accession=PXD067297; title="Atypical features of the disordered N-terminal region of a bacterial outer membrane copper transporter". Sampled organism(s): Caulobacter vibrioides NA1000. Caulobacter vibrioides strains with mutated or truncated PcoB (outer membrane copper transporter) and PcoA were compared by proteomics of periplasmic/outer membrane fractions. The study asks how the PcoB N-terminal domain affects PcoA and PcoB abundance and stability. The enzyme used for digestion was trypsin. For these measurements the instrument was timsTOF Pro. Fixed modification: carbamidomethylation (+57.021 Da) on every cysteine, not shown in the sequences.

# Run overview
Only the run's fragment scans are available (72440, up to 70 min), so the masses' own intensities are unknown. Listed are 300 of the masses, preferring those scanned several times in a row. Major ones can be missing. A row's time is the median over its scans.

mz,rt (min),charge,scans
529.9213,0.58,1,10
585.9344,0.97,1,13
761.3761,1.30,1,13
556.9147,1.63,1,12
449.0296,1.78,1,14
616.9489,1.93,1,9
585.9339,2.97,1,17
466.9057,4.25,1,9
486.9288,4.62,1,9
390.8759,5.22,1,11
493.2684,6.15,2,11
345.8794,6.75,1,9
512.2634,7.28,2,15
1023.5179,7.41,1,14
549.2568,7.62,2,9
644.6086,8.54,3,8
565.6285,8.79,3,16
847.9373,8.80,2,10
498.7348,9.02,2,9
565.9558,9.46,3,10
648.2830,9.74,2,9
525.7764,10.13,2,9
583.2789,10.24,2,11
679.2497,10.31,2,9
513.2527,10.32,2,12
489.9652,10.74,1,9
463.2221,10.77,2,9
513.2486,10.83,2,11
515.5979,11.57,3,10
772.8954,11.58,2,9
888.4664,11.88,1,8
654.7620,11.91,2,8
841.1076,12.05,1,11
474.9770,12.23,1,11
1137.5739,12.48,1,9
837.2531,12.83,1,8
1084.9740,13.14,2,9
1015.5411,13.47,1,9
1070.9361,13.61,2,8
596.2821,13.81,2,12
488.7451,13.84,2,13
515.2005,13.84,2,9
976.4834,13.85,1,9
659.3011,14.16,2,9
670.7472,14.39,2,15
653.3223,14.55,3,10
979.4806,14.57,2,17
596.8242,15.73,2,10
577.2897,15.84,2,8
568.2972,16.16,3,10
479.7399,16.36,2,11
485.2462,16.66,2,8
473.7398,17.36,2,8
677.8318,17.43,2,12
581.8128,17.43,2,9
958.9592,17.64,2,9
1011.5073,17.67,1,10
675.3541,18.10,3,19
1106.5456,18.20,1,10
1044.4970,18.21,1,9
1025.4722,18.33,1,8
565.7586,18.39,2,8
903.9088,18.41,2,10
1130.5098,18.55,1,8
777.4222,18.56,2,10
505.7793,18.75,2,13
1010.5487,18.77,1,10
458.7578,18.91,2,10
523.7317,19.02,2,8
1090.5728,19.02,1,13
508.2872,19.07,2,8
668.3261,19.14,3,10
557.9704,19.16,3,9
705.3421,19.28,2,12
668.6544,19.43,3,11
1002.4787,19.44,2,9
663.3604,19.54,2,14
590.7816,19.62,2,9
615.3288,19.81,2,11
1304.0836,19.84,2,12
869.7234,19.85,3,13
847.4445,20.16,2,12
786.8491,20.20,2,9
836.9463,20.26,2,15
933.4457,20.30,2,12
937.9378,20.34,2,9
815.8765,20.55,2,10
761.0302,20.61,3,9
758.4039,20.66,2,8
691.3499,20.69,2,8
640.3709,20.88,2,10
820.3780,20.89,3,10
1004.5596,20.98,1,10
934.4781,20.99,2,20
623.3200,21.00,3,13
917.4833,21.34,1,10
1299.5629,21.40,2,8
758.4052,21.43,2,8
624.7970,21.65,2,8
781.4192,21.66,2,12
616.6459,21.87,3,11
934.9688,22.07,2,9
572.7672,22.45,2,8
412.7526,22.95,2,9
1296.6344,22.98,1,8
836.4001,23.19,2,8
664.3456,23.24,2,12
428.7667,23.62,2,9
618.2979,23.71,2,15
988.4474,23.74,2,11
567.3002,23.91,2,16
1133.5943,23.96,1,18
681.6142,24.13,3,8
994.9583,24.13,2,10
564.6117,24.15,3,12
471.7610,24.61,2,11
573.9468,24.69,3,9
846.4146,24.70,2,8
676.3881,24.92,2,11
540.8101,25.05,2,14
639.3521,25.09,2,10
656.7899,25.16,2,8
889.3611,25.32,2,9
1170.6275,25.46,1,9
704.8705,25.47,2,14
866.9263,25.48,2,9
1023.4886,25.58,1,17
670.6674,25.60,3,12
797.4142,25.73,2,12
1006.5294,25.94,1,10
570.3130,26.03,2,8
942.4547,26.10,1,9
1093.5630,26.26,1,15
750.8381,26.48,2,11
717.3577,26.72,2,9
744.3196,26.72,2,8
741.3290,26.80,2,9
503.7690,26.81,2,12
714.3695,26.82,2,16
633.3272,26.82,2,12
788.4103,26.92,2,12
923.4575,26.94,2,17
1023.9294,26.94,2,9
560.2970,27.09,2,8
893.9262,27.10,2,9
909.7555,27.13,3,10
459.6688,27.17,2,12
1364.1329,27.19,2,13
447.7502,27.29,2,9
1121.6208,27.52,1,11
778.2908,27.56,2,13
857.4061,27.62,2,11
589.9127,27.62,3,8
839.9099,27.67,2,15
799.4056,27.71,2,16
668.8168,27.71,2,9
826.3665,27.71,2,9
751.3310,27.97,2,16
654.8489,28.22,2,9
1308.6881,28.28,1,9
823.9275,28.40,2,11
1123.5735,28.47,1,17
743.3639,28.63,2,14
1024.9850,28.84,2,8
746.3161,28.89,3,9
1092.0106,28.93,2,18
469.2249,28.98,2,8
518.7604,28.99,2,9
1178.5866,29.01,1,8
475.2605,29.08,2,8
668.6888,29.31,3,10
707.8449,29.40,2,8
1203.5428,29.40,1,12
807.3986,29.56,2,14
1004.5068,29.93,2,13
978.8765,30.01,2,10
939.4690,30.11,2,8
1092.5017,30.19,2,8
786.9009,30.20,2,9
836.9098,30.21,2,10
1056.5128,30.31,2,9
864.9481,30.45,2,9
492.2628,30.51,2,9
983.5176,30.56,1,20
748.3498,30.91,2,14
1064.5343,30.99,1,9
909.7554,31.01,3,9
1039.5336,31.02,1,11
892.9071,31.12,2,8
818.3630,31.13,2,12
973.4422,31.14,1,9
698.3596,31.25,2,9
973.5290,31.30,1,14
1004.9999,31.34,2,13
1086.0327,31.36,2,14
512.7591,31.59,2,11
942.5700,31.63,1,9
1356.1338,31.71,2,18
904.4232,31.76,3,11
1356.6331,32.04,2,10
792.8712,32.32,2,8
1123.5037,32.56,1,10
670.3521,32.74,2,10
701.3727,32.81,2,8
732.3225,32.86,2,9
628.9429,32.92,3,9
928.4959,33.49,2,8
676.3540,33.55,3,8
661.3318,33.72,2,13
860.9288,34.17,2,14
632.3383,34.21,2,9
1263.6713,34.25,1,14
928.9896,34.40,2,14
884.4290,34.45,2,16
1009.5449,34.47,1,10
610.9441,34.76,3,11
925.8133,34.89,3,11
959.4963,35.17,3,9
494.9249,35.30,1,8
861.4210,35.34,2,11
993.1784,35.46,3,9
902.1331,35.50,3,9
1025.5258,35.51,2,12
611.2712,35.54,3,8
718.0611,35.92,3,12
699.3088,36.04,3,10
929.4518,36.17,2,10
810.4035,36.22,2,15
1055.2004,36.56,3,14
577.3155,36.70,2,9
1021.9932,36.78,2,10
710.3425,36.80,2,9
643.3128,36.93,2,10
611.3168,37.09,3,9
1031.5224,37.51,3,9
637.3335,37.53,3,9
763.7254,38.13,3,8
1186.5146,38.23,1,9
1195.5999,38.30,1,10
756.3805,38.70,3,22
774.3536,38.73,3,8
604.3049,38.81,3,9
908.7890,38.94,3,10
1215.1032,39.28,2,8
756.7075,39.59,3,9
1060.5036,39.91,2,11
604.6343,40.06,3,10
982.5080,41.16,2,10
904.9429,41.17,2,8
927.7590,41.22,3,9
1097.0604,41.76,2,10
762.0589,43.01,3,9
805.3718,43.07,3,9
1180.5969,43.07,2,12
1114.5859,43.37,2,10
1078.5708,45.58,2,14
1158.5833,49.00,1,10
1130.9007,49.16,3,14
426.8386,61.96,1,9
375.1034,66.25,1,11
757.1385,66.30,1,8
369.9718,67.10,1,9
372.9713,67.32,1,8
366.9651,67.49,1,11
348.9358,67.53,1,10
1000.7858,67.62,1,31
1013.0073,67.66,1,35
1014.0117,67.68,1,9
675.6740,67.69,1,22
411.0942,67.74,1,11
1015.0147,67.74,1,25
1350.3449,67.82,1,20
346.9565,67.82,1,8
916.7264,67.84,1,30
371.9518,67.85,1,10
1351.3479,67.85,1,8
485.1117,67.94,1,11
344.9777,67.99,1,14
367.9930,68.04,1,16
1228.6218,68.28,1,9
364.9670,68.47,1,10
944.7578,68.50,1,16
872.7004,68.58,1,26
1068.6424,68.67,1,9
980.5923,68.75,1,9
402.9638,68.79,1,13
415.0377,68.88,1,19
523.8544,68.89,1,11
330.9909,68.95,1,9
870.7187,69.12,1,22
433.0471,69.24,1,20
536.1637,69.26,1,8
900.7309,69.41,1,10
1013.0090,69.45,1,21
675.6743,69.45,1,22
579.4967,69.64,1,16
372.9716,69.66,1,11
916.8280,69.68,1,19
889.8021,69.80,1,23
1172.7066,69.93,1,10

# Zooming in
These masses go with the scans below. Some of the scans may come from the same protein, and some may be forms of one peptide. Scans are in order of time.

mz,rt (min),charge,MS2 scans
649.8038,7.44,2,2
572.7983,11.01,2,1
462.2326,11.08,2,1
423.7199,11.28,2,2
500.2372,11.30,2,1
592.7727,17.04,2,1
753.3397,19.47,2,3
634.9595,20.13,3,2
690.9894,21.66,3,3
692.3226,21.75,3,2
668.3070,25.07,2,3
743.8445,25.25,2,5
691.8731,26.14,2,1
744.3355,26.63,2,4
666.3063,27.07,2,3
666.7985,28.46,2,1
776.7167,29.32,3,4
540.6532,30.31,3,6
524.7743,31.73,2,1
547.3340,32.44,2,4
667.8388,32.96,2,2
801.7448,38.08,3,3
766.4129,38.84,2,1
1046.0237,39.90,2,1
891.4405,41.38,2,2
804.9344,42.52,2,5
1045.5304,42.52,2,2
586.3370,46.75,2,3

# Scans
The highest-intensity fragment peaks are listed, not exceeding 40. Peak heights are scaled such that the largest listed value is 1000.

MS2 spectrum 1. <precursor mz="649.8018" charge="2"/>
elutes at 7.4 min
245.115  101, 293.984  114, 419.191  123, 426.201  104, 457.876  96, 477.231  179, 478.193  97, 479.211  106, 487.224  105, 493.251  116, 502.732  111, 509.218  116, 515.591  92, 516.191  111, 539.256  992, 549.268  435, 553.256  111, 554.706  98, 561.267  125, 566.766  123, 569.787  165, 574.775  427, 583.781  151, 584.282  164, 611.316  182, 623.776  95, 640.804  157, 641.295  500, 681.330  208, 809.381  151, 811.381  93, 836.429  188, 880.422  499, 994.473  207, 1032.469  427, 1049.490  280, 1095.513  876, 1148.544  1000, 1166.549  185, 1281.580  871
Call: AVHTGSQQANTAN [90%]
Protein: TonB-dependent receptor (CCNA_03023, A0A0H3CAJ6)
Labelled peaks:
| m/z | ion |
|---|---|
| 419.191 | y4 |
| 539.256 | b11-H2O 2+ |
| 574.775 | b12-H2O 2+ |
| 583.781 | b12 2+ |
| 584.282 | b12 2+ iso1 |
| 640.804 | precursor-H2O 2+ |
| 641.295 | precursor-NH3 2+ |
| 681.330 | b7 |
| 809.381 | b8 |
| 880.422 | b9 |
| 994.473 | b10 |
| 1095.513 | b11 |
| 1148.544 | b12-H2O |
| 1166.549 | b12 |

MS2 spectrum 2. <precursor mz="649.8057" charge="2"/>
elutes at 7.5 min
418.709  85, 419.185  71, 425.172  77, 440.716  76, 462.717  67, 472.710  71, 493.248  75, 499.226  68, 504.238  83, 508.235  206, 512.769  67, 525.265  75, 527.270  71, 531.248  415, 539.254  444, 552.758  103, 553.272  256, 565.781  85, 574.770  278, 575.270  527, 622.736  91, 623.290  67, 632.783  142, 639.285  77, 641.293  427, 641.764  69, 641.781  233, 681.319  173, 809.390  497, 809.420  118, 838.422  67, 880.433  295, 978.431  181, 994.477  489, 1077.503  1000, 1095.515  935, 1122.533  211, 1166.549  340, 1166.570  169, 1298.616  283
Same precursor as scan 1 and at about the same time. Shared peaks include that scan's b7, b8, b9, b10, b11, b12 and y4.
Call: AVHTGSQQANTAN [99%]
Protein: TonB-dependent receptor (CCNA_03023, A0A0H3CAJ6)
Labelled peaks:
| m/z | ion |
|---|---|
| 419.185 | y4 |
| 440.716 | b9 2+ |
| 539.254 | b11-H2O 2+ |
| 553.272 | b6 |
| 574.770 | b12-H2O 2+ |
| 575.270 | b12-NH3 2+ |
| 641.293 | precursor-NH3 2+ |
| 681.319 | b7 |
| 809.390 | b8 |
| 880.433 | b9 |
| 994.477 | b10 |
| 1077.503 | b11-H2O |
| 1095.515 | b11 |
| 1166.549 | b12 |

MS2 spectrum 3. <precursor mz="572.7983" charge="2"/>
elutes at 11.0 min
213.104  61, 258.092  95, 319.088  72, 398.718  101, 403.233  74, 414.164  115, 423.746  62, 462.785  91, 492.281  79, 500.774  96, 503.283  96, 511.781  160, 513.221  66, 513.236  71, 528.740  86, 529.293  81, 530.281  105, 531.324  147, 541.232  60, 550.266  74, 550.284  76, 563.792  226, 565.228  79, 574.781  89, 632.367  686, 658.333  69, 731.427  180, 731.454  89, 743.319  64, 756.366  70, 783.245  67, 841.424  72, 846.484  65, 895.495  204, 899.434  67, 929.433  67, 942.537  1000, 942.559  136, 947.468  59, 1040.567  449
Call: SDPNVTERVK [99%]
Protein: TonB-dependent receptor (CCNA_03023, A0A0H3CAJ6)
Labelled peaks:
| m/z | ion |
|---|---|
| 414.164 | b4 |
| 513.236 | b5 |
| 529.293 | y9 2+ |
| 531.324 | y4 |
| 563.792 | precursor-H2O 2+ |
| 632.367 | y5 |
| 731.454 | y6 |
| 743.319 | b7 |
| 899.434 | b8 |
| 942.537 | y8 |

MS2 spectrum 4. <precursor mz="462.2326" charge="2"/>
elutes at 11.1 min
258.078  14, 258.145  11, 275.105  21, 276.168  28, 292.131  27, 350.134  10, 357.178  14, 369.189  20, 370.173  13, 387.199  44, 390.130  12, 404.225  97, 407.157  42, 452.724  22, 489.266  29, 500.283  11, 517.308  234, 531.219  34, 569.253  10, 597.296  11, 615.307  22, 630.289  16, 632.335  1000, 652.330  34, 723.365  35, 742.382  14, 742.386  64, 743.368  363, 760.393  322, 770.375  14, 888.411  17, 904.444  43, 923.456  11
Call: YQDIQTR [99%]
Protein: TonB-dependent receptor (CCNA_03023, A0A0H3CAJ6)
Labelled peaks:
| m/z | ion |
|---|---|
| 275.105 | b2-NH3 |
| 276.168 | y2 |
| 292.131 | b2 |
| 357.178 | internal QDI |
| 387.199 | y3-NH3 |
| 390.130 | b3-NH3 |
| 404.225 | y3 |
| 407.157 | b3 |
| 500.283 | y4-NH3 |
| 517.308 | y4 |
| 615.307 | y5-NH3 |
| 630.289 | b5-H2O |
| 632.335 | y5 |
| 742.382 | y6-H2O |
| 743.368 | y6-NH3 |
| 760.393 | y6 |
| 923.456 | precursor |

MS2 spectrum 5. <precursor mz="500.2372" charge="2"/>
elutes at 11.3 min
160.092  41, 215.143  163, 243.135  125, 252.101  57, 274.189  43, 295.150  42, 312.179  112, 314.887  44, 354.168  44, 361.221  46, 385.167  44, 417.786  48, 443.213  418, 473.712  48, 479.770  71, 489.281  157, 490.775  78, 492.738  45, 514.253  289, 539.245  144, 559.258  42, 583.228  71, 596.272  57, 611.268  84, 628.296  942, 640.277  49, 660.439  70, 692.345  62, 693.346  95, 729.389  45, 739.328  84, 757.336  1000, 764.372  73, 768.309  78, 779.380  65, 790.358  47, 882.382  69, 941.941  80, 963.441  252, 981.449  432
Call: ELENAMHR [99%]
Protein: Transcriptional regulatory protein FlbD (flbD, P17899)
Labelled peaks:
| m/z | ion |
|---|---|
| 215.143 | a2 |
| 243.135 | b2 |
| 295.150 | y2-NH3 |
| 312.179 | y2 |
| 354.168 | b3-H2O |
| 443.213 | y3 |
| 514.253 | y4 |
| 539.245 | b5-H2O |
| 611.268 | y5-NH3 |
| 628.296 | y5 |
| 739.328 | y6-H2O |
| 757.336 | y6 |

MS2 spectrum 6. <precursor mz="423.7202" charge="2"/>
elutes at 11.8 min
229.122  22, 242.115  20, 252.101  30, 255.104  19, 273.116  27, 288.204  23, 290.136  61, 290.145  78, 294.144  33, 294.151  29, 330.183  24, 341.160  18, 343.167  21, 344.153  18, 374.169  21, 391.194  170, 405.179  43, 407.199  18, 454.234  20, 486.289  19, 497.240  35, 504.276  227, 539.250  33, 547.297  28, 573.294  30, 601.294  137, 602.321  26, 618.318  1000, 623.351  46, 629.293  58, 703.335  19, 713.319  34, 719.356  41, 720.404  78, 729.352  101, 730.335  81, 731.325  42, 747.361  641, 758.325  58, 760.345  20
Call: VENLTDR [99%]
Protein: TonB-dependent receptor (CCNA_03023, A0A0H3CAJ6)
Labelled peaks:
| m/z | ion |
|---|---|
| 273.116 | y2-NH3 |
| 290.145 | y2 |
| 374.169 | y3-NH3 |
| 391.194 | y3 |
| 504.276 | y4 |
| 601.294 | y5-NH3 |
| 618.318 | y5 |
| 729.352 | y6-H2O |
| 730.335 | y6-NH3 |
| 747.361 | y6 |

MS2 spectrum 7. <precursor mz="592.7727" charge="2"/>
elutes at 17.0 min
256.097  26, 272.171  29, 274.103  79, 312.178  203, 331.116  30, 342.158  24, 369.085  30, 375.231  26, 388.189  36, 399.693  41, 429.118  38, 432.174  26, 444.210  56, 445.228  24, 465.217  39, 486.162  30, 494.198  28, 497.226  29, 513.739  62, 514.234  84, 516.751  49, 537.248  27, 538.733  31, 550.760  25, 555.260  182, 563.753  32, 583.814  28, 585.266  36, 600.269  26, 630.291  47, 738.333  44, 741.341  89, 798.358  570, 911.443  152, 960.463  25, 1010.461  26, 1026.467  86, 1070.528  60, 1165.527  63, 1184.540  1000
Call: SADLGWQDHR [99%]
Protein: TonB-dependent receptor (CCNA_03023, A0A0H3CAJ6)
Labelled peaks:
| m/z | ion |
|---|---|
| 256.097 | b3-H2O |
| 274.103 | b3 |
| 312.178 | y2 |
| 399.693 | y6 2+ |
| 444.210 | b5 |
| 513.739 | y8 2+ |
| 537.248 | y4-H2O |
| 555.260 | y4 |
| 630.291 | b6 |
| 741.341 | y5 |
| 798.358 | y6 |
| 911.443 | y7 |
| 1026.467 | y8 |
| 1184.540 | precursor |

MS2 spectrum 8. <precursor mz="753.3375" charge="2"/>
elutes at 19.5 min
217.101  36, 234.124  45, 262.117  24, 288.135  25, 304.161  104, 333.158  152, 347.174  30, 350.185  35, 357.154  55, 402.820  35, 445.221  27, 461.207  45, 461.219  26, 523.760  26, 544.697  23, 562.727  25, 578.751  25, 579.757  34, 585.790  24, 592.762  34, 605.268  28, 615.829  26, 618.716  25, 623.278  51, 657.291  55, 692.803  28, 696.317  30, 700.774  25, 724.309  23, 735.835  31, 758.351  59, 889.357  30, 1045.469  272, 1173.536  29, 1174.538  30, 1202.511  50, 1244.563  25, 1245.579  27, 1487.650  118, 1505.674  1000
Call: NFAQPW[Trp->Kynurenin]THTDER [90%]
Protein: TonB-dependent receptor (CCNA_03023, A0A0H3CAJ6)
Labelled peaks:
| m/z | ion |
|---|---|
| 234.124 | a2 |
| 262.117 | b2 |
| 304.161 | y2 |
| 333.158 | b3 |
| 347.174 | internal FAQ |
| 461.219 | b4 |
| 578.751 | y9-NH3 2+ |
| 592.762 | b10-H2O 2+ |
| 657.291 | y5 |
| 696.317 | y11 2+ |
| 758.351 | y6 |
| 1045.469 | y8 |
| 1173.536 | y9 |
| 1174.538 | y9 iso1 |
| 1202.511 | b10 |
| 1244.563 | y10 |
| 1505.674 | precursor |

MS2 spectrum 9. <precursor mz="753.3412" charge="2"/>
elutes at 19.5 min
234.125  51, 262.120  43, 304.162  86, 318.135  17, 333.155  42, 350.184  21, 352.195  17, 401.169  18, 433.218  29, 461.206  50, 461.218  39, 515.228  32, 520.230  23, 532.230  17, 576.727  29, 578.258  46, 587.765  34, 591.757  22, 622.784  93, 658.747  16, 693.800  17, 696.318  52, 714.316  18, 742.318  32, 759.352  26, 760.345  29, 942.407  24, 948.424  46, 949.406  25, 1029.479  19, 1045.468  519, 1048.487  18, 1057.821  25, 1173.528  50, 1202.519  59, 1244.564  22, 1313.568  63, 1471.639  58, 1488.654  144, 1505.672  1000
The same precursor as scan 8 and at about the same time. Recurring here: that scan's b3, b4, b10, y2, y8, y9, y10 and y11 2+.
Call: NFAQPW[Trp->Kynurenin]THTDER [85%]
Protein: TonB-dependent receptor (CCNA_03023, A0A0H3CAJ6)
Labelled peaks:
| m/z | ion |
|---|---|
| 234.125 | a2 |
| 262.120 | b2 |
| 304.162 | y2 |
| 333.155 | b3 |
| 433.218 | a4 |
| 461.218 | b4 |
| 520.230 | y4 |
| 578.258 | y9-H2O 2+ |
| 622.784 | y10 2+ |
| 696.318 | y11 2+ |
| 742.318 | internal PW[Trp->Kynurenin]THTD |
| 948.424 | y7 |
| 1045.468 | y8 |
| 1173.528 | y9 |
| 1202.519 | b10 |
| 1244.564 | y10 |
| 1313.568 | b11-H2O |
| 1505.672 | precursor |

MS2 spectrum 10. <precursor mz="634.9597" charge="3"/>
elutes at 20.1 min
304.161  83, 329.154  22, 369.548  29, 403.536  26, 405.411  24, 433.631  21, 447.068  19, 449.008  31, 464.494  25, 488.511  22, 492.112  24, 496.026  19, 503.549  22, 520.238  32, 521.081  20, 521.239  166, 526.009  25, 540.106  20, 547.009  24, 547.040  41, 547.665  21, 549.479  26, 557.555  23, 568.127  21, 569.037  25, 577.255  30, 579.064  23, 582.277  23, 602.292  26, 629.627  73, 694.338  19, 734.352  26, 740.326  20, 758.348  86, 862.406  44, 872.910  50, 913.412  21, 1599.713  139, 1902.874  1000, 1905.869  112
Relative to scan 9, this peptide measures about 397.19 Da heavier. Shared peaks include that scan's y2 and y4. Shifted by that mass: that scan's b10 to 1599.713 (b14 here).
Call: SADKNFAQPWTHTDER [90%]
Protein: TonB-dependent receptor (CCNA_03023, A0A0H3CAJ6)
Labelled peaks:
| m/z | ion |
|---|---|
| 304.161 | y2 |
| 329.154 | y5 2+ |
| 520.238 | y4 |
| 521.239 | y8 2+ |
| 582.277 | y14 3+ |
| 734.352 | b7 |
| 740.326 | y6-H2O |
| 758.348 | y6 |
| 862.406 | b8 |
| 872.910 | y14 2+ |
| 1599.713 | b14 |
| 1902.874 | precursor |

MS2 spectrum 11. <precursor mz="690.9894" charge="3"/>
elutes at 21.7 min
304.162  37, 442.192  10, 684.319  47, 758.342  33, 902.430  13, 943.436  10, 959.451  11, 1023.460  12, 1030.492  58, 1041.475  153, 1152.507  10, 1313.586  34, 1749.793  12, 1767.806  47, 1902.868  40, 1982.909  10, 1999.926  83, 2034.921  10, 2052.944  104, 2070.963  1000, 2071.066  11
Compared with scan 10, this peptide measures about 168.09 Da heavier. Recurring here: that scan's y2 and y6. Shifted by that mass: scan 10's b7 to 902.430 (b9 here), b8 to 1030.492 (b10 here), b14 to 1767.806 (b16 here).
Call: APSADKNFAQPWTHTDER [90%]
Protein: TonB-dependent receptor (CCNA_03023, A0A0H3CAJ6)
Labelled peaks:
| m/z | ion |
|---|---|
| 304.162 | y2 |
| 442.192 | b5 |
| 758.342 | y6 |
| 902.430 | b9 |
| 1023.460 | y8-H2O |
| 1030.492 | b10 |
| 1041.475 | y8 |
| 1152.507 | y9-NH3 |
| 1749.793 | b16-H2O |
| 1767.806 | b16 |
| 1902.868 | y16 |
| 1982.909 | y17-NH3 |
| 1999.926 | y17 |
| 2070.963 | precursor |

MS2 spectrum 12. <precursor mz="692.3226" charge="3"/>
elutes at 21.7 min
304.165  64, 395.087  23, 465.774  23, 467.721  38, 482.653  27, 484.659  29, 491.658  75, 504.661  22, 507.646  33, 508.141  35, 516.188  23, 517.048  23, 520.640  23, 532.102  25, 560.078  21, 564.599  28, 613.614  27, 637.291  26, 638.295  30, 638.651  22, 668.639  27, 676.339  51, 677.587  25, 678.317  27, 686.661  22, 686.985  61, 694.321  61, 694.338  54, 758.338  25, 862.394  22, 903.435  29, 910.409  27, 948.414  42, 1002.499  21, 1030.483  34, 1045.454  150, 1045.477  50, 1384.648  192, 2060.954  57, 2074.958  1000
Call: APSADKNFAQPW[Trp->Kynurenin]THTDER [40%]
Protein: TonB-dependent receptor (CCNA_03023, A0A0H3CAJ6), if the peptide is right
Labelled peaks:
| m/z | ion |
|---|---|
| 304.165 | y2 |
| 668.639 | y17 3+ |
| 686.661 | precursor-NH3 3+ |
| 758.338 | y6 |
| 910.409 | y15 2+ |
| 948.414 | y7 |
| 1002.499 | a10 |
| 1030.483 | b10 |
| 1045.477 | y8 |
| 2074.958 | precursor |

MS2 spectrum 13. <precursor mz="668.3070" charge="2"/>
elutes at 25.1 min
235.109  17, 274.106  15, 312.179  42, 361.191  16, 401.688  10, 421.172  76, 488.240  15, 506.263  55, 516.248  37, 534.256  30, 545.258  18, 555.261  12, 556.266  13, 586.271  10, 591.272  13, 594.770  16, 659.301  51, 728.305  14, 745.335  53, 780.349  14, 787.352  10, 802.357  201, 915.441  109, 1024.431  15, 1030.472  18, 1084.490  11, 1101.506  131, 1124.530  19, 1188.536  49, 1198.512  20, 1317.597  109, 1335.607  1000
Call: FSADLGW[Trp->Kynurenin]QDHR [90%]
Protein: TonB-dependent receptor (CCNA_03023, A0A0H3CAJ6)
Labelled peaks:
| m/z | ion |
|---|---|
| 235.109 | b2 |
| 312.179 | y2 |
| 401.688 | y6 2+ |
| 421.172 | b4 |
| 506.263 | a5 |
| 516.248 | b5-H2O |
| 534.256 | b5 |
| 555.261 | y4 |
| 591.272 | b6 |
| 594.770 | y10 2+ |
| 659.301 | precursor-H2O 2+ |
| 728.305 | y5-NH3 |
| 745.335 | y5 |
| 802.357 | y6 |
| 915.441 | y7 |
| 1024.431 | b9 |
| 1030.472 | y8 |
| 1084.490 | y9-NH3 |
| 1101.506 | y9 |
| 1188.536 | y10 |
| 1335.607 | precursor |

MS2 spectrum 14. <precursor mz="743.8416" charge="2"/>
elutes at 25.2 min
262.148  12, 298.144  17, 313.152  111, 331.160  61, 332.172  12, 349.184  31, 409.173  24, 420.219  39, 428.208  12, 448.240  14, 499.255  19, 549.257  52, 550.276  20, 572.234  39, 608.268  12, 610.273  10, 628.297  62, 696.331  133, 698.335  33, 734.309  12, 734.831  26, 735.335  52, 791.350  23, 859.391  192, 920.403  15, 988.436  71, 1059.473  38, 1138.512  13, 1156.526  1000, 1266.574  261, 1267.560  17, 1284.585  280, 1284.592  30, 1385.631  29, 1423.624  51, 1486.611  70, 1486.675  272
Call: TTQPAEYFEASSR [99%]
Protein: TonB-dependent receptor (CCNA_03023, A0A0H3CAJ6)
Labelled peaks:
| m/z | ion |
|---|---|
| 262.148 | y2 |
| 313.152 | b3-H2O |
| 331.160 | b3 |
| 349.184 | y3 |
| 420.219 | y4 |
| 428.208 | b4 |
| 499.255 | b5 |
| 549.257 | y5 |
| 608.268 | internal PAEYF |
| 610.273 | b6-H2O |
| 628.297 | b6 |
| 696.331 | y6 |
| 734.831 | precursor-H2O 2+ |
| 735.335 | precursor-NH3 2+ |
| 791.350 | b7 |
| 859.391 | y7 |
| 920.403 | b8-H2O |
| 988.436 | y8 |
| 1059.473 | y9 |
| 1138.512 | b10 |
| 1156.526 | y10 |
| 1266.574 | y11-H2O |
| 1267.560 | y11-NH3 |
| 1284.585 | y11 |
| 1385.631 | y12 |
| 1486.675 | precursor |

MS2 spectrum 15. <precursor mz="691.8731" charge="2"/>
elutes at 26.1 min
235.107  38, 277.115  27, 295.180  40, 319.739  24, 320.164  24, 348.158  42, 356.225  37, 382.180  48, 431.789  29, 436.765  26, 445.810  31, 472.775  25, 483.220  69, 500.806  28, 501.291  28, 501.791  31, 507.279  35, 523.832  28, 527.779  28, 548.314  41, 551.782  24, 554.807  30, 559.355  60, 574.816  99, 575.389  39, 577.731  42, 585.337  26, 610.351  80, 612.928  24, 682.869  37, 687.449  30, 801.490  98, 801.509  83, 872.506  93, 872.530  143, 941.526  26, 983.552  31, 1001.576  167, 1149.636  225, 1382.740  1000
Call: YAFEAGGKAVTLR [99%]
Protein: TonB-dependent receptor (CCNA_03023, A0A0H3CAJ6)
Labelled peaks:
| m/z | ion |
|---|---|
| 235.107 | b2 |
| 348.158 | internal AFE |
| 382.180 | b3 |
| 436.765 | y9 2+ |
| 501.291 | y10 2+ |
| 501.791 | y10 2+ iso1 |
| 559.355 | y5 |
| 574.816 | y11 2+ |
| 610.351 | y12 2+ |
| 682.869 | precursor-H2O 2+ |
| 687.449 | y6 |
| 801.490 | y8 |
| 872.530 | y9 |
| 983.552 | y10-H2O |
| 1001.576 | y10 |
| 1382.740 | precursor |

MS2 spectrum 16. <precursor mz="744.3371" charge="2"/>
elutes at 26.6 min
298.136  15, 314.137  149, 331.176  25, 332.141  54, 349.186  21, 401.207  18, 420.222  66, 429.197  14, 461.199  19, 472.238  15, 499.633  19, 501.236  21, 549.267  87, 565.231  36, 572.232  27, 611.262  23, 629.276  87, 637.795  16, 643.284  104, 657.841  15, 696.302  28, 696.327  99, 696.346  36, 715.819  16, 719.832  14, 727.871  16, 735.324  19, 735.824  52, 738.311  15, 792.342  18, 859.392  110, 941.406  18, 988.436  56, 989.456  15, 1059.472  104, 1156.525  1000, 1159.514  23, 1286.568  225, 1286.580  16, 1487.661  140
Against scan 14, the neutral mass is about 0.99 Da heavier. The peaks in common include scan 14's y3, y4, y5, y6, y7, y8, y9 and y10. Shifted by that mass: that scan's b4 to 429.197, b6 to 629.276, b7 to 792.342.
Call: TTQ[Deamidated]PAEYFEASSR [98%]
Protein: TonB-dependent receptor (CCNA_03023, A0A0H3CAJ6)
Labelled peaks:
| m/z | ion |
|---|---|
| 314.137 | b3-H2O |
| 331.176 | y3-H2O |
| 332.141 | b3 |
| 349.186 | y3 |
| 420.222 | y4 |
| 429.197 | b4 |
| 461.199 | internal PAEY |
| 549.267 | y5 |
| 611.262 | b6-H2O |
| 629.276 | b6 |
| 643.284 | y11 2+ |
| 696.327 | y6 |
| 735.324 | precursor-H2O 2+ |
| 735.824 | precursor-NH3 2+ |
| 792.342 | b7 |
| 859.392 | y7 |
| 988.436 | y8 |
| 1059.472 | y9 |
| 1156.525 | y10 |
| 1487.661 | precursor |

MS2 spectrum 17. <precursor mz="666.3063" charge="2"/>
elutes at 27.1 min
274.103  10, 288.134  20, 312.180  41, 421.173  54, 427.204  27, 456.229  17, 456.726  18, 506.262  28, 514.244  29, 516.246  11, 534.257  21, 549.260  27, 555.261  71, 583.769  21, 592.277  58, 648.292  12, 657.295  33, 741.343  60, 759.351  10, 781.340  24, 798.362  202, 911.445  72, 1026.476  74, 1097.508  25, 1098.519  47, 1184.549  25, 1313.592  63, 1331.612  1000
Relative to scan 13, the neutral mass is about 4.00 Da lighter. Shared peaks include that scan's b4, b5, y2 and y4. Moved by the same mass: scan 13's y5 to 741.343, y6 to 798.362, y7 to 911.445, y8 to 1026.476, y9 to 1097.508.
Call: FSADLGWQDHR [99%]
Protein: TonB-dependent receptor (CCNA_03023, A0A0H3CAJ6)
Labelled peaks:
| m/z | ion |
|---|---|
| 274.103 | internal SAD |
| 288.134 | b3-H2O |
| 312.180 | y2 |
| 421.173 | b4 |
| 427.204 | y3 |
| 456.229 | y7 2+ |
| 506.262 | a5 |
| 516.246 | b5-H2O |
| 534.257 | b5 |
| 549.260 | y9 2+ |
| 555.261 | y4 |
| 583.769 | y10-H2O 2+ |
| 657.295 | precursor-H2O 2+ |
| 741.343 | y5 |
| 759.351 | b7-H2O |
| 781.340 | y6-NH3 |
| 798.362 | y6 |
| 911.445 | y7 |
| 1026.476 | y8 |
| 1097.508 | y9 |
| 1184.549 | y10 |
| 1331.612 | precursor |

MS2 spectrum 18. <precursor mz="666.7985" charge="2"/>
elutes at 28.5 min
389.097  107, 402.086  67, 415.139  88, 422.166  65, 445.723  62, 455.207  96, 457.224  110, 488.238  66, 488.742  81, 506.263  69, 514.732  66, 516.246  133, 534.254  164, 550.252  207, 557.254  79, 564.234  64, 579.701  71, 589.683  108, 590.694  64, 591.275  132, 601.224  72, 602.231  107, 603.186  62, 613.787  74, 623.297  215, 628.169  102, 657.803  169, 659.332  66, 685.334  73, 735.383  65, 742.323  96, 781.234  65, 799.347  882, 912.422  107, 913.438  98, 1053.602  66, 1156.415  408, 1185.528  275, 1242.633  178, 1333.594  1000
Call: FSADLGWQ[Deamidated]DHR [25%]; FSADLGWQDHR[Deamidated] [10%]
Protein: TonB-dependent receptor (CCNA_03023, A0A0H3CAJ6), if the peptide is right
Labelled peaks (best match):
| m/z | ion |
|---|---|
| 506.263 | a5 |
| 516.246 | b5-H2O |
| 534.254 | b5 |
| 591.275 | b6 |
| 657.803 | precursor-H2O 2+ |
| 742.323 | y5 |
| 799.347 | y6 |
| 912.422 | y7 |
| 1185.528 | y10 |

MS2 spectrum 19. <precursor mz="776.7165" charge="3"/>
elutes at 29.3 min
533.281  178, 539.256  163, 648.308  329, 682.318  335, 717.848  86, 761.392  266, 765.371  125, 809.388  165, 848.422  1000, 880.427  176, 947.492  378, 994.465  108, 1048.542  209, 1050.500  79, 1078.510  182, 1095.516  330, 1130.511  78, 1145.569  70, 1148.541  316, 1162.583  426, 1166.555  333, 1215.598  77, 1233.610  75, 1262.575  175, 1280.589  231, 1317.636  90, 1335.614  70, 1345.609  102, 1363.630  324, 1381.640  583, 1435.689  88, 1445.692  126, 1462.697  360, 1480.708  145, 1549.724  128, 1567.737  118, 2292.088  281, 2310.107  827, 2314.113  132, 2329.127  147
Compared with scan 2, the neutral mass is about 1029.53 Da heavier. Recurring here: that scan's b8, b9, b10, b11 and b12.
Call: AVHTGSQQANTANTVSLDAWTR [99%]
Protein: TonB-dependent receptor (CCNA_03023, A0A0H3CAJ6)
Labelled peaks:
| m/z | ion |
|---|---|
| 533.281 | y4 |
| 539.256 | b11-H2O 2+ |
| 648.308 | y5 |
| 682.318 | b14-H2O 2+ |
| 761.392 | y6 |
| 809.388 | b8 |
| 848.422 | y7 |
| 880.427 | b9 |
| 947.492 | y8 |
| 994.465 | b10 |
| 1048.542 | y9 |
| 1095.516 | b11 |
| 1145.569 | y10-NH3 |
| 1148.541 | b12-H2O |
| 1162.583 | y10 |
| 1166.555 | b12 |
| 1215.598 | y11-H2O |
| 1233.610 | y11 |
| 1262.575 | b13-H2O |
| 1280.589 | b13 |
| 1317.636 | y12-NH3 |
| 1363.630 | b14-H2O |
| 1381.640 | b14 |
| 1462.697 | b15-H2O |
| 1480.708 | b15 |
| 1549.724 | b16-H2O |
| 1567.737 | b16 |

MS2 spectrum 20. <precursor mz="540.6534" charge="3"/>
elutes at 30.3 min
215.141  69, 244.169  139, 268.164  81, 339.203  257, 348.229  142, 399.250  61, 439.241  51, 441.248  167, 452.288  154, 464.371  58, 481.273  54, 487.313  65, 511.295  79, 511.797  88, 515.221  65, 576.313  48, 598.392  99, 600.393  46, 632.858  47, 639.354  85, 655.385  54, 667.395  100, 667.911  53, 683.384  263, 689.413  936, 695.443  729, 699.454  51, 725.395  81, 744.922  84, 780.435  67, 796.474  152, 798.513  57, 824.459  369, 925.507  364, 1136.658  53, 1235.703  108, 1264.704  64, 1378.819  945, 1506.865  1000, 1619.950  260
Call: IEGARPTVTPLGAIPK [90%]
Protein: TonB-dependent receptor (CCNA_03023, A0A0H3CAJ6)
Labelled peaks:
| m/z | ion |
|---|---|
| 215.141 | a2 |
| 244.169 | y2 |
| 268.164 | internal PLG |
| 339.203 | internal PLGA |
| 348.229 | y7 2+ |
| 452.288 | internal PLGAI |
| 598.392 | y6 |
| 689.413 | y14 2+ |
| 695.443 | y7 |
| 725.395 | b7 |
| 744.922 | y15-H2O 2+ |
| 824.459 | b8 |
| 925.507 | b9 |
| 1506.865 | y15 |
| 1619.950 | precursor |

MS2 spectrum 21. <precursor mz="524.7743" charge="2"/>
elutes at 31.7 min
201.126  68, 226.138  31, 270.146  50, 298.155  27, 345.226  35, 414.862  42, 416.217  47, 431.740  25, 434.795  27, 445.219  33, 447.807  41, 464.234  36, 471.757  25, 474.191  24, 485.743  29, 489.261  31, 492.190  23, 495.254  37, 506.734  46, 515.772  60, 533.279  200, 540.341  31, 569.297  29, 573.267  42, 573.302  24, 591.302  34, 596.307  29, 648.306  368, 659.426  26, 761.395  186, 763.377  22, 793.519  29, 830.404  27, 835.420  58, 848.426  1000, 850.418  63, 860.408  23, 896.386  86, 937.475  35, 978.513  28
Compared with scan 19, the neutral mass is about 1279.59 Da lighter. Shared peaks include that scan's y4, y5, y6 and y7.
Call: TVSLDAWTR [99%]
Protein: TonB-dependent receptor (CCNA_03023, A0A0H3CAJ6)
Labelled peaks:
| m/z | ion |
|---|---|
| 201.126 | b2 |
| 270.146 | b3-H2O |
| 445.219 | y3-NH3 |
| 515.772 | precursor-H2O 2+ |
| 533.279 | y4 |
| 569.297 | b6-H2O |
| 648.306 | y5 |
| 761.395 | y6 |
| 830.404 | y7-H2O |
| 848.426 | y7 |

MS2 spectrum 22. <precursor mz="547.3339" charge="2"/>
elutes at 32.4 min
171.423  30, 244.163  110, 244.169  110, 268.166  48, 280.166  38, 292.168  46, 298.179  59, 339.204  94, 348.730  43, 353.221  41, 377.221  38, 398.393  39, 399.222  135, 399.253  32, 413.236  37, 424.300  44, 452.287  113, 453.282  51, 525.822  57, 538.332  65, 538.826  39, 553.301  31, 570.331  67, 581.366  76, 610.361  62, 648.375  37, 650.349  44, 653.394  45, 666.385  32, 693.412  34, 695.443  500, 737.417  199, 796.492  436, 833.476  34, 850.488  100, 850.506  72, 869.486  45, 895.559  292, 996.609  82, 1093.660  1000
Compared with scan 20, the neutral mass is about 526.29 Da lighter. Shared peaks include scan 20's y2 and y7. Shifted by that mass: scan 20's b8 to 298.179 (b3 here), b9 to 399.222 (b4 here).
Call: PTVTPLGAIPK [99%]
Protein: TonB-dependent receptor (CCNA_03023, A0A0H3CAJ6)
Labelled peaks:
| m/z | ion |
|---|---|
| 244.163 | y2 |
| 268.166 | internal PLG |
| 280.166 | b3-H2O |
| 298.179 | b3 |
| 339.204 | internal PLGA |
| 399.222 | b4 |
| 452.287 | internal PLGAI |
| 538.332 | precursor-H2O 2+ |
| 538.826 | precursor-NH3 2+ |
| 581.366 | y6-NH3 |
| 648.375 | b7-H2O |
| 666.385 | b7 |
| 695.443 | y7 |
| 737.417 | b8 |
| 796.492 | y8 |
| 850.506 | b9 |
| 895.559 | y9 |
| 996.609 | y10 |
| 1093.660 | precursor |

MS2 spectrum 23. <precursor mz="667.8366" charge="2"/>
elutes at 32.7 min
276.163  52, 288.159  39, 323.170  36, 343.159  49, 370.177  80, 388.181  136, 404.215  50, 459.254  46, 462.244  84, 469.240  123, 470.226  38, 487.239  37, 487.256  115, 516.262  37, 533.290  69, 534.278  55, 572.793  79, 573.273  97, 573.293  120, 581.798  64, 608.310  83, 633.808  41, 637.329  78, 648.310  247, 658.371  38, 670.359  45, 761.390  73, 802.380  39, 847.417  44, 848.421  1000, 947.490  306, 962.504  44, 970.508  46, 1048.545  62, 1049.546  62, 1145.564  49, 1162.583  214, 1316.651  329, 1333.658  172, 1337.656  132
Compared with scan 21, this peptide measures about 286.12 Da heavier. Shared peaks include that scan's y4, y5, y6 and y7. Shifted by that mass: scan 21's b2 to 487.256 (b5 here).
Call: TANTVSLDAWTR [99%]
Protein: TonB-dependent receptor (CCNA_03023, A0A0H3CAJ6)
Labelled peaks:
| m/z | ion |
|---|---|
| 276.163 | y2 |
| 370.177 | b4-H2O |
| 388.181 | b4 |
| 459.254 | a5 |
| 462.244 | y3 |
| 469.240 | b5-H2O |
| 470.226 | b5-NH3 |
| 487.256 | b5 |
| 516.262 | y4-NH3 |
| 533.290 | y4 |
| 572.793 | y10-H2O 2+ |
| 573.273 | y10-NH3 2+ |
| 581.798 | y10 2+ |
| 608.310 | y11-H2O 2+ |
| 648.310 | y5 |
| 761.390 | y6 |
| 802.380 | b8 |
| 848.421 | y7 |
| 947.490 | y8 |
| 1048.545 | y9 |
| 1049.546 | y9 iso1 |
| 1145.564 | y10-NH3 |
| 1162.583 | y10 |

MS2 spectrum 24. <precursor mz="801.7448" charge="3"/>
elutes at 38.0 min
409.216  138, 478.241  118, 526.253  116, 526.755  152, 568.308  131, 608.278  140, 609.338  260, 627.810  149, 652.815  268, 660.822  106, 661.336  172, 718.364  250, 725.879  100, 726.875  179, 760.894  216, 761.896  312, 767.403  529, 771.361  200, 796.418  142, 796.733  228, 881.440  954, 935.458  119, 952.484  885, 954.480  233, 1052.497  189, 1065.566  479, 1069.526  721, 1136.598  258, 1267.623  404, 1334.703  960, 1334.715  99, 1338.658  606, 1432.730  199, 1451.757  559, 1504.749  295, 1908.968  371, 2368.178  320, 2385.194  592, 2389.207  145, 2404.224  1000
Call: QGKEDNVLANPTALANGTLSAYR [99%]
Protein: TonB-dependent receptor (CCNA_03023, A0A0H3CAJ6)
Labelled peaks:
| m/z | ion |
|---|---|
| 409.216 | y3 |
| 478.241 | b9 2+ |
| 526.253 | b10-H2O 2+ |
| 526.755 | b10-NH3 2+ |
| 568.308 | internal PTALAN |
| 609.338 | y5 |
| 660.822 | b13-H2O 2+ |
| 761.896 | b15 2+ |
| 767.403 | y7 |
| 771.361 | b7 |
| 881.440 | y8 |
| 935.458 | y9-NH3 |
| 952.484 | y9 |
| 954.480 | b19 2+ |
| 1052.497 | b10-NH3 |
| 1065.566 | y10 |
| 1069.526 | b10 |
| 1136.598 | y11 |
| 1267.623 | b12 |
| 1334.703 | y13 |
| 1338.658 | b13 |
| 1451.757 | b14 |

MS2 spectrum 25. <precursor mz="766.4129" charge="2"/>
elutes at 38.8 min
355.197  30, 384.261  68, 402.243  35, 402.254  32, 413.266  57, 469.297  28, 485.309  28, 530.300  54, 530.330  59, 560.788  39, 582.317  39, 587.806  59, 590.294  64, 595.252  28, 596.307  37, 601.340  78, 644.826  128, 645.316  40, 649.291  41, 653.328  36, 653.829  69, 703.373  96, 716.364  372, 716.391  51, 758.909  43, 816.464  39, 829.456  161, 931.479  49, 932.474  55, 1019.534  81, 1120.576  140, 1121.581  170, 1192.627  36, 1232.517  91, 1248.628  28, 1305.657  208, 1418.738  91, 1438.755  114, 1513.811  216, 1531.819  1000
Call: LLGGATW[Trp->Kynurenin]LDAQINR [90%]
Protein: TonB-dependent receptor (CCNA_03023, A0A0H3CAJ6)
Labelled peaks:
| m/z | ion |
|---|---|
| 402.243 | y3 |
| 530.300 | y4 |
| 560.788 | y9 2+ |
| 587.806 | y10-NH3 2+ |
| 596.307 | y10 2+ |
| 601.340 | y5 |
| 644.826 | y12-NH3 2+ |
| 653.328 | y12 2+ |
| 703.373 | b7 |
| 716.364 | y6 |
| 816.464 | b8 |
| 829.456 | y7 |
| 931.479 | b9 |
| 932.474 | b9 iso1 |
| 1019.534 | y8 |
| 1120.576 | y9 |
| 1121.581 | y9 iso1 |
| 1248.628 | y11 |
| 1305.657 | y12 |
| 1418.738 | y13 |
| 1531.819 | precursor |

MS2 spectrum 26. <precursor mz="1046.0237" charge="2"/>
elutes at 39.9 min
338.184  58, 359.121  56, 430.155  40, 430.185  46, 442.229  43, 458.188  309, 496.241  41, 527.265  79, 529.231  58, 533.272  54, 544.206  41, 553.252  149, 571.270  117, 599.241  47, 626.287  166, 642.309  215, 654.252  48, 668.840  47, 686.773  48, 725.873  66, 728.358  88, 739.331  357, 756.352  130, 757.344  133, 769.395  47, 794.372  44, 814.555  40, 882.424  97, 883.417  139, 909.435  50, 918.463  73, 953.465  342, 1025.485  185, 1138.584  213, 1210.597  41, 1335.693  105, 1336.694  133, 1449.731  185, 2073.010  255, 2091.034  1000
Call: EDNVLANPTALADGTLSAYR [90%]
Protein: TonB-dependent receptor (CCNA_03023, A0A0H3CAJ6) (or a close relative)
Labelled peaks:
| m/z | ion |
|---|---|
| 338.184 | y2 |
| 359.121 | b3 |
| 442.229 | internal DNVL |
| 458.188 | b4 |
| 553.252 | b5-H2O |
| 571.270 | b5 |
| 642.309 | b6 |
| 728.358 | a7 |
| 739.331 | b7-NH3 |
| 756.352 | b7 |
| 882.424 | y8 |
| 953.465 | y9 |
| 1025.485 | b10 |
| 1138.584 | b11 |
| 1335.693 | y13 |
| 1336.694 | y13 iso1 |
| 1449.731 | y14 |
| 2091.034 | precursor |

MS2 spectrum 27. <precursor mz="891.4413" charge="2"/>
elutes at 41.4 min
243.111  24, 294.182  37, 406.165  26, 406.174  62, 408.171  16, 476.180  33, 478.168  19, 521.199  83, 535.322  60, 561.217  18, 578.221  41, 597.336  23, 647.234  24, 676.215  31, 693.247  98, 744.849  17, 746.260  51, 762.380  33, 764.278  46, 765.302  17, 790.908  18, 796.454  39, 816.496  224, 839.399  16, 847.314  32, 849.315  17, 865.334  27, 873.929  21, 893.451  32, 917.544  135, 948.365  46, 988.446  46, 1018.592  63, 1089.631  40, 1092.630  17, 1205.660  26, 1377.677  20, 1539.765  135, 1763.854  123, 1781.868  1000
Call: NGAYDGDATTPALAAVFK [99%]
Protein: TonB-dependent receptor (CCNA_03023, A0A0H3CAJ6)
Labelled peaks:
| m/z | ion |
|---|---|
| 243.111 | b3 |
| 294.182 | y2 |
| 406.174 | b4 |
| 521.199 | b5 |
| 535.322 | y5 |
| 578.221 | b6 |
| 676.215 | b7-NH3 |
| 693.247 | b7 |
| 764.278 | b8 |
| 816.496 | y8 |
| 847.314 | b9-H2O |
| 865.334 | b9 |
| 917.544 | y9 |
| 948.365 | b10-H2O |
| 1018.592 | y10 |
| 1089.631 | y11 |
| 1539.765 | y15 |
| 1781.868 | precursor |

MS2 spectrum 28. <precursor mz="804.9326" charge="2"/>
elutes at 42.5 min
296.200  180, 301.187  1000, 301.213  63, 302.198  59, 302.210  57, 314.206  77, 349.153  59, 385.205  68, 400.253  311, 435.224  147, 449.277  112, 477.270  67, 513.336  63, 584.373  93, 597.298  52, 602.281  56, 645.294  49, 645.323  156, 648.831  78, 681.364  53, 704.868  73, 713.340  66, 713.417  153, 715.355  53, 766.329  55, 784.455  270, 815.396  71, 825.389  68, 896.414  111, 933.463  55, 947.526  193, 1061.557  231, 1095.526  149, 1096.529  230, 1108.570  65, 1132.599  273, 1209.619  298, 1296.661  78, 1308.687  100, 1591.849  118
Call: ISLYANYAEALVPGK [99%]
Protein: TonB-dependent receptor (CCNA_03023, A0A0H3CAJ6)
Labelled peaks:
| m/z | ion |
|---|---|
| 296.200 | b3-H2O |
| 301.187 | y3 |
| 314.206 | b3 |
| 385.205 | internal AEAL |
| 400.253 | y4 |
| 435.224 | internal SLYA |
| 449.277 | a4 |
| 477.270 | b4 |
| 513.336 | y5 |
| 584.373 | y6 |
| 645.323 | b6-NH3 |
| 704.868 | y13 2+ |
| 713.417 | y7 |
| 784.455 | y8 |
| 947.526 | y9 |
| 1061.557 | y10 |
| 1096.529 | b10 |
| 1132.599 | y11 |
| 1209.619 | b11 |
| 1308.687 | b12 |

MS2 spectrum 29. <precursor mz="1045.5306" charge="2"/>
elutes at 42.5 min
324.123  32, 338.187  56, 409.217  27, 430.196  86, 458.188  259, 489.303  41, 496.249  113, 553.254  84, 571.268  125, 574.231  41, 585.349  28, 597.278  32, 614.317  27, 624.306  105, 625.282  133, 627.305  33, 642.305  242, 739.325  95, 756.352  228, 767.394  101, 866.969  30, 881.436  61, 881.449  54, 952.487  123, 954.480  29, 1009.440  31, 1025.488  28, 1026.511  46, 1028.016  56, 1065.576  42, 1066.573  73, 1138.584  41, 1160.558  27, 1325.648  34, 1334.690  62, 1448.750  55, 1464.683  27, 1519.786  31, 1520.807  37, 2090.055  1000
Compared with scan 24, this peptide measures about 313.17 Da lighter. The peaks in common include that scan's y3, y7, y8, y9, y10 and y13. Shifted by that mass: scan 24's b7 to 458.188 (b4 here), b10 to 756.352 (b7 here), b13 to 1025.488 (b10 here), b14 to 1138.584 (b11 here).
Call: EDNVLANPTALANGTLSAYR [99%]
Protein: TonB-dependent receptor (CCNA_03023, A0A0H3CAJ6)
Labelled peaks:
| m/z | ion |
|---|---|
| 338.187 | y2 |
| 409.217 | y3 |
| 430.196 | a4 |
| 458.188 | b4 |
| 496.249 | y4 |
| 553.254 | b5-H2O |
| 571.268 | b5 |
| 614.317 | a6 |
| 624.306 | b6-H2O |
| 625.282 | b6-NH3 |
| 642.305 | b6 |
| 739.325 | b7-NH3 |
| 756.352 | b7 |
| 767.394 | y7 |
| 881.449 | y8 |
| 952.487 | y9 |
| 1025.488 | b10 |
| 1065.576 | y10 |
| 1138.584 | b11 |
| 1334.690 | y13 |
| 1448.750 | y14 |
| 1464.683 | b15-NH3 |
| 1519.786 | y15 |
| 2090.055 | precursor |

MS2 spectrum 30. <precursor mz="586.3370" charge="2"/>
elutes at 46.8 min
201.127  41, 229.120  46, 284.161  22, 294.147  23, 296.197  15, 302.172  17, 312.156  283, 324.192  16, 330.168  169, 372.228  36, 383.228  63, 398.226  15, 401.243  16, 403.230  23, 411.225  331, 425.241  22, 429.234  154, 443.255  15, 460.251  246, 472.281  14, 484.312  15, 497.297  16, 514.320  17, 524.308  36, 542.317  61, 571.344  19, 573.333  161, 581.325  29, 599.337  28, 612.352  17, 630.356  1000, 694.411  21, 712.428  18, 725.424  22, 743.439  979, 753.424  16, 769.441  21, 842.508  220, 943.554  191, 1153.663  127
Call: DLTVLGLGLDR [99%]
Protein: TonB-dependent receptor (CCNA_03023, A0A0H3CAJ6)
Labelled peaks:
| m/z | ion |
|---|---|
| 201.127 | a2 |
| 229.120 | b2 |
| 302.172 | a3 |
| 312.156 | b3-H2O |
| 330.168 | b3 |
| 372.228 | y7 2+ |
| 403.230 | y3 |
| 411.225 | b4-H2O |
| 429.234 | b4 |
| 460.251 | y4 |
| 472.281 | y9 2+ |
| 514.320 | a5 |
| 524.308 | b5-H2O |
| 542.317 | b5 |
| 571.344 | a6 |
| 573.333 | y5 |
| 581.325 | b6-H2O |
| 599.337 | b6 |
| 612.352 | y6-H2O |
| 630.356 | y6 |
| 694.411 | b7-H2O |
| 712.428 | b7 |
| 725.424 | y7-H2O |
| 743.439 | y7 |
| 769.441 | b8 |
| 842.508 | y8 |
| 943.554 | y9 |

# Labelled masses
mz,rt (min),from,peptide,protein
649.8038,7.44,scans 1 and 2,AVHTGSQQANTAN,TonB-dependent receptor (A0A0H3CAJ6)
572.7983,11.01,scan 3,SDPNVTERVK,TonB-dependent receptor (A0A0H3CAJ6)
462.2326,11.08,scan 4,YQDIQTR,TonB-dependent receptor (A0A0H3CAJ6)
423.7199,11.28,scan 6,VENLTDR,TonB-dependent receptor (A0A0H3CAJ6)
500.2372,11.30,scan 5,ELENAMHR,flbD
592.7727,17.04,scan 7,SADLGWQDHR,TonB-dependent receptor (A0A0H3CAJ6)
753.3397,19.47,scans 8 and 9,NFAQPW[Trp->Kynurenin]THTDER,TonB-dependent receptor (A0A0H3CAJ6)
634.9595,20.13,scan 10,SADKNFAQPWTHTDER,TonB-dependent receptor (A0A0H3CAJ6)
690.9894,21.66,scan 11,APSADKNFAQPWTHTDER,TonB-dependent receptor (A0A0H3CAJ6)
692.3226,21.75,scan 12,APSADKNFAQPW[Trp->Kynurenin]THTDER (only a guess),"TonB-dependent receptor (A0A0H3CAJ6), if the peptide is right"
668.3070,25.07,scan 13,FSADLGW[Trp->Kynurenin]QDHR,TonB-dependent receptor (A0A0H3CAJ6)
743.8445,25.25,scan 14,TTQPAEYFEASSR,TonB-dependent receptor (A0A0H3CAJ6)
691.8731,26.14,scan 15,YAFEAGGKAVTLR,TonB-dependent receptor (A0A0H3CAJ6)
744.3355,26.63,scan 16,TTQ[Deamidated]PAEYFEASSR,TonB-dependent receptor (A0A0H3CAJ6)
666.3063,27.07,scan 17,FSADLGWQDHR,TonB-dependent receptor (A0A0H3CAJ6)
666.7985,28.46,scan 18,FSADLGWQ[Deamidated]DHR (only a guess),"TonB-dependent receptor (A0A0H3CAJ6), if the peptide is right"
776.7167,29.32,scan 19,AVHTGSQQANTANTVSLDAWTR,TonB-dependent receptor (A0A0H3CAJ6)
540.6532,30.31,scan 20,IEGARPTVTPLGAIPK,TonB-dependent receptor (A0A0H3CAJ6)
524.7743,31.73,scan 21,TVSLDAWTR,TonB-dependent receptor (A0A0H3CAJ6)
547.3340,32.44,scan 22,PTVTPLGAIPK,TonB-dependent receptor (A0A0H3CAJ6)
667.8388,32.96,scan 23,TANTVSLDAWTR,TonB-dependent receptor (A0A0H3CAJ6)
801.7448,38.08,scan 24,QGKEDNVLANPTALANGTLSAYR,TonB-dependent receptor (A0A0H3CAJ6)
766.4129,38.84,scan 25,LLGGATW[Trp->Kynurenin]LDAQINR,TonB-dependent receptor (A0A0H3CAJ6)
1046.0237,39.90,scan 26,EDNVLANPTALADGTLSAYR,TonB-dependent receptor (A0A0H3CAJ6) (or a close relative)
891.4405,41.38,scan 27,NGAYDGDATTPALAAVFK,TonB-dependent receptor (A0A0H3CAJ6)
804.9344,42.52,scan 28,ISLYANYAEALVPGK,TonB-dependent receptor (A0A0H3CAJ6)
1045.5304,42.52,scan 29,EDNVLANPTALANGTLSAYR,TonB-dependent receptor (A0A0H3CAJ6)
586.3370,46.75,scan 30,DLTVLGLGLDR,TonB-dependent receptor (A0A0H3CAJ6)

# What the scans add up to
- Scans 1, 2, 3, 4, 6, 7, 8, 9, 10, 11, 13, 14, 15, 16, 17, 19, 20, 21, 22, 23, 24, 25, 26, 27, 28, 29 and 30: 23 peptides of TonB-dependent receptor (CCNA_03023, A0A0H3CAJ6). These scans cover residues 233-243, 250-294, 320-342, 418-427, 452-458, 468-485, 490-504, 550-562, 589-602, 641-662, 669-681 and 684-690 of its 721 residues. 1 of the peptides could also come from a close relative. Scans 12 and 18 may belong here too.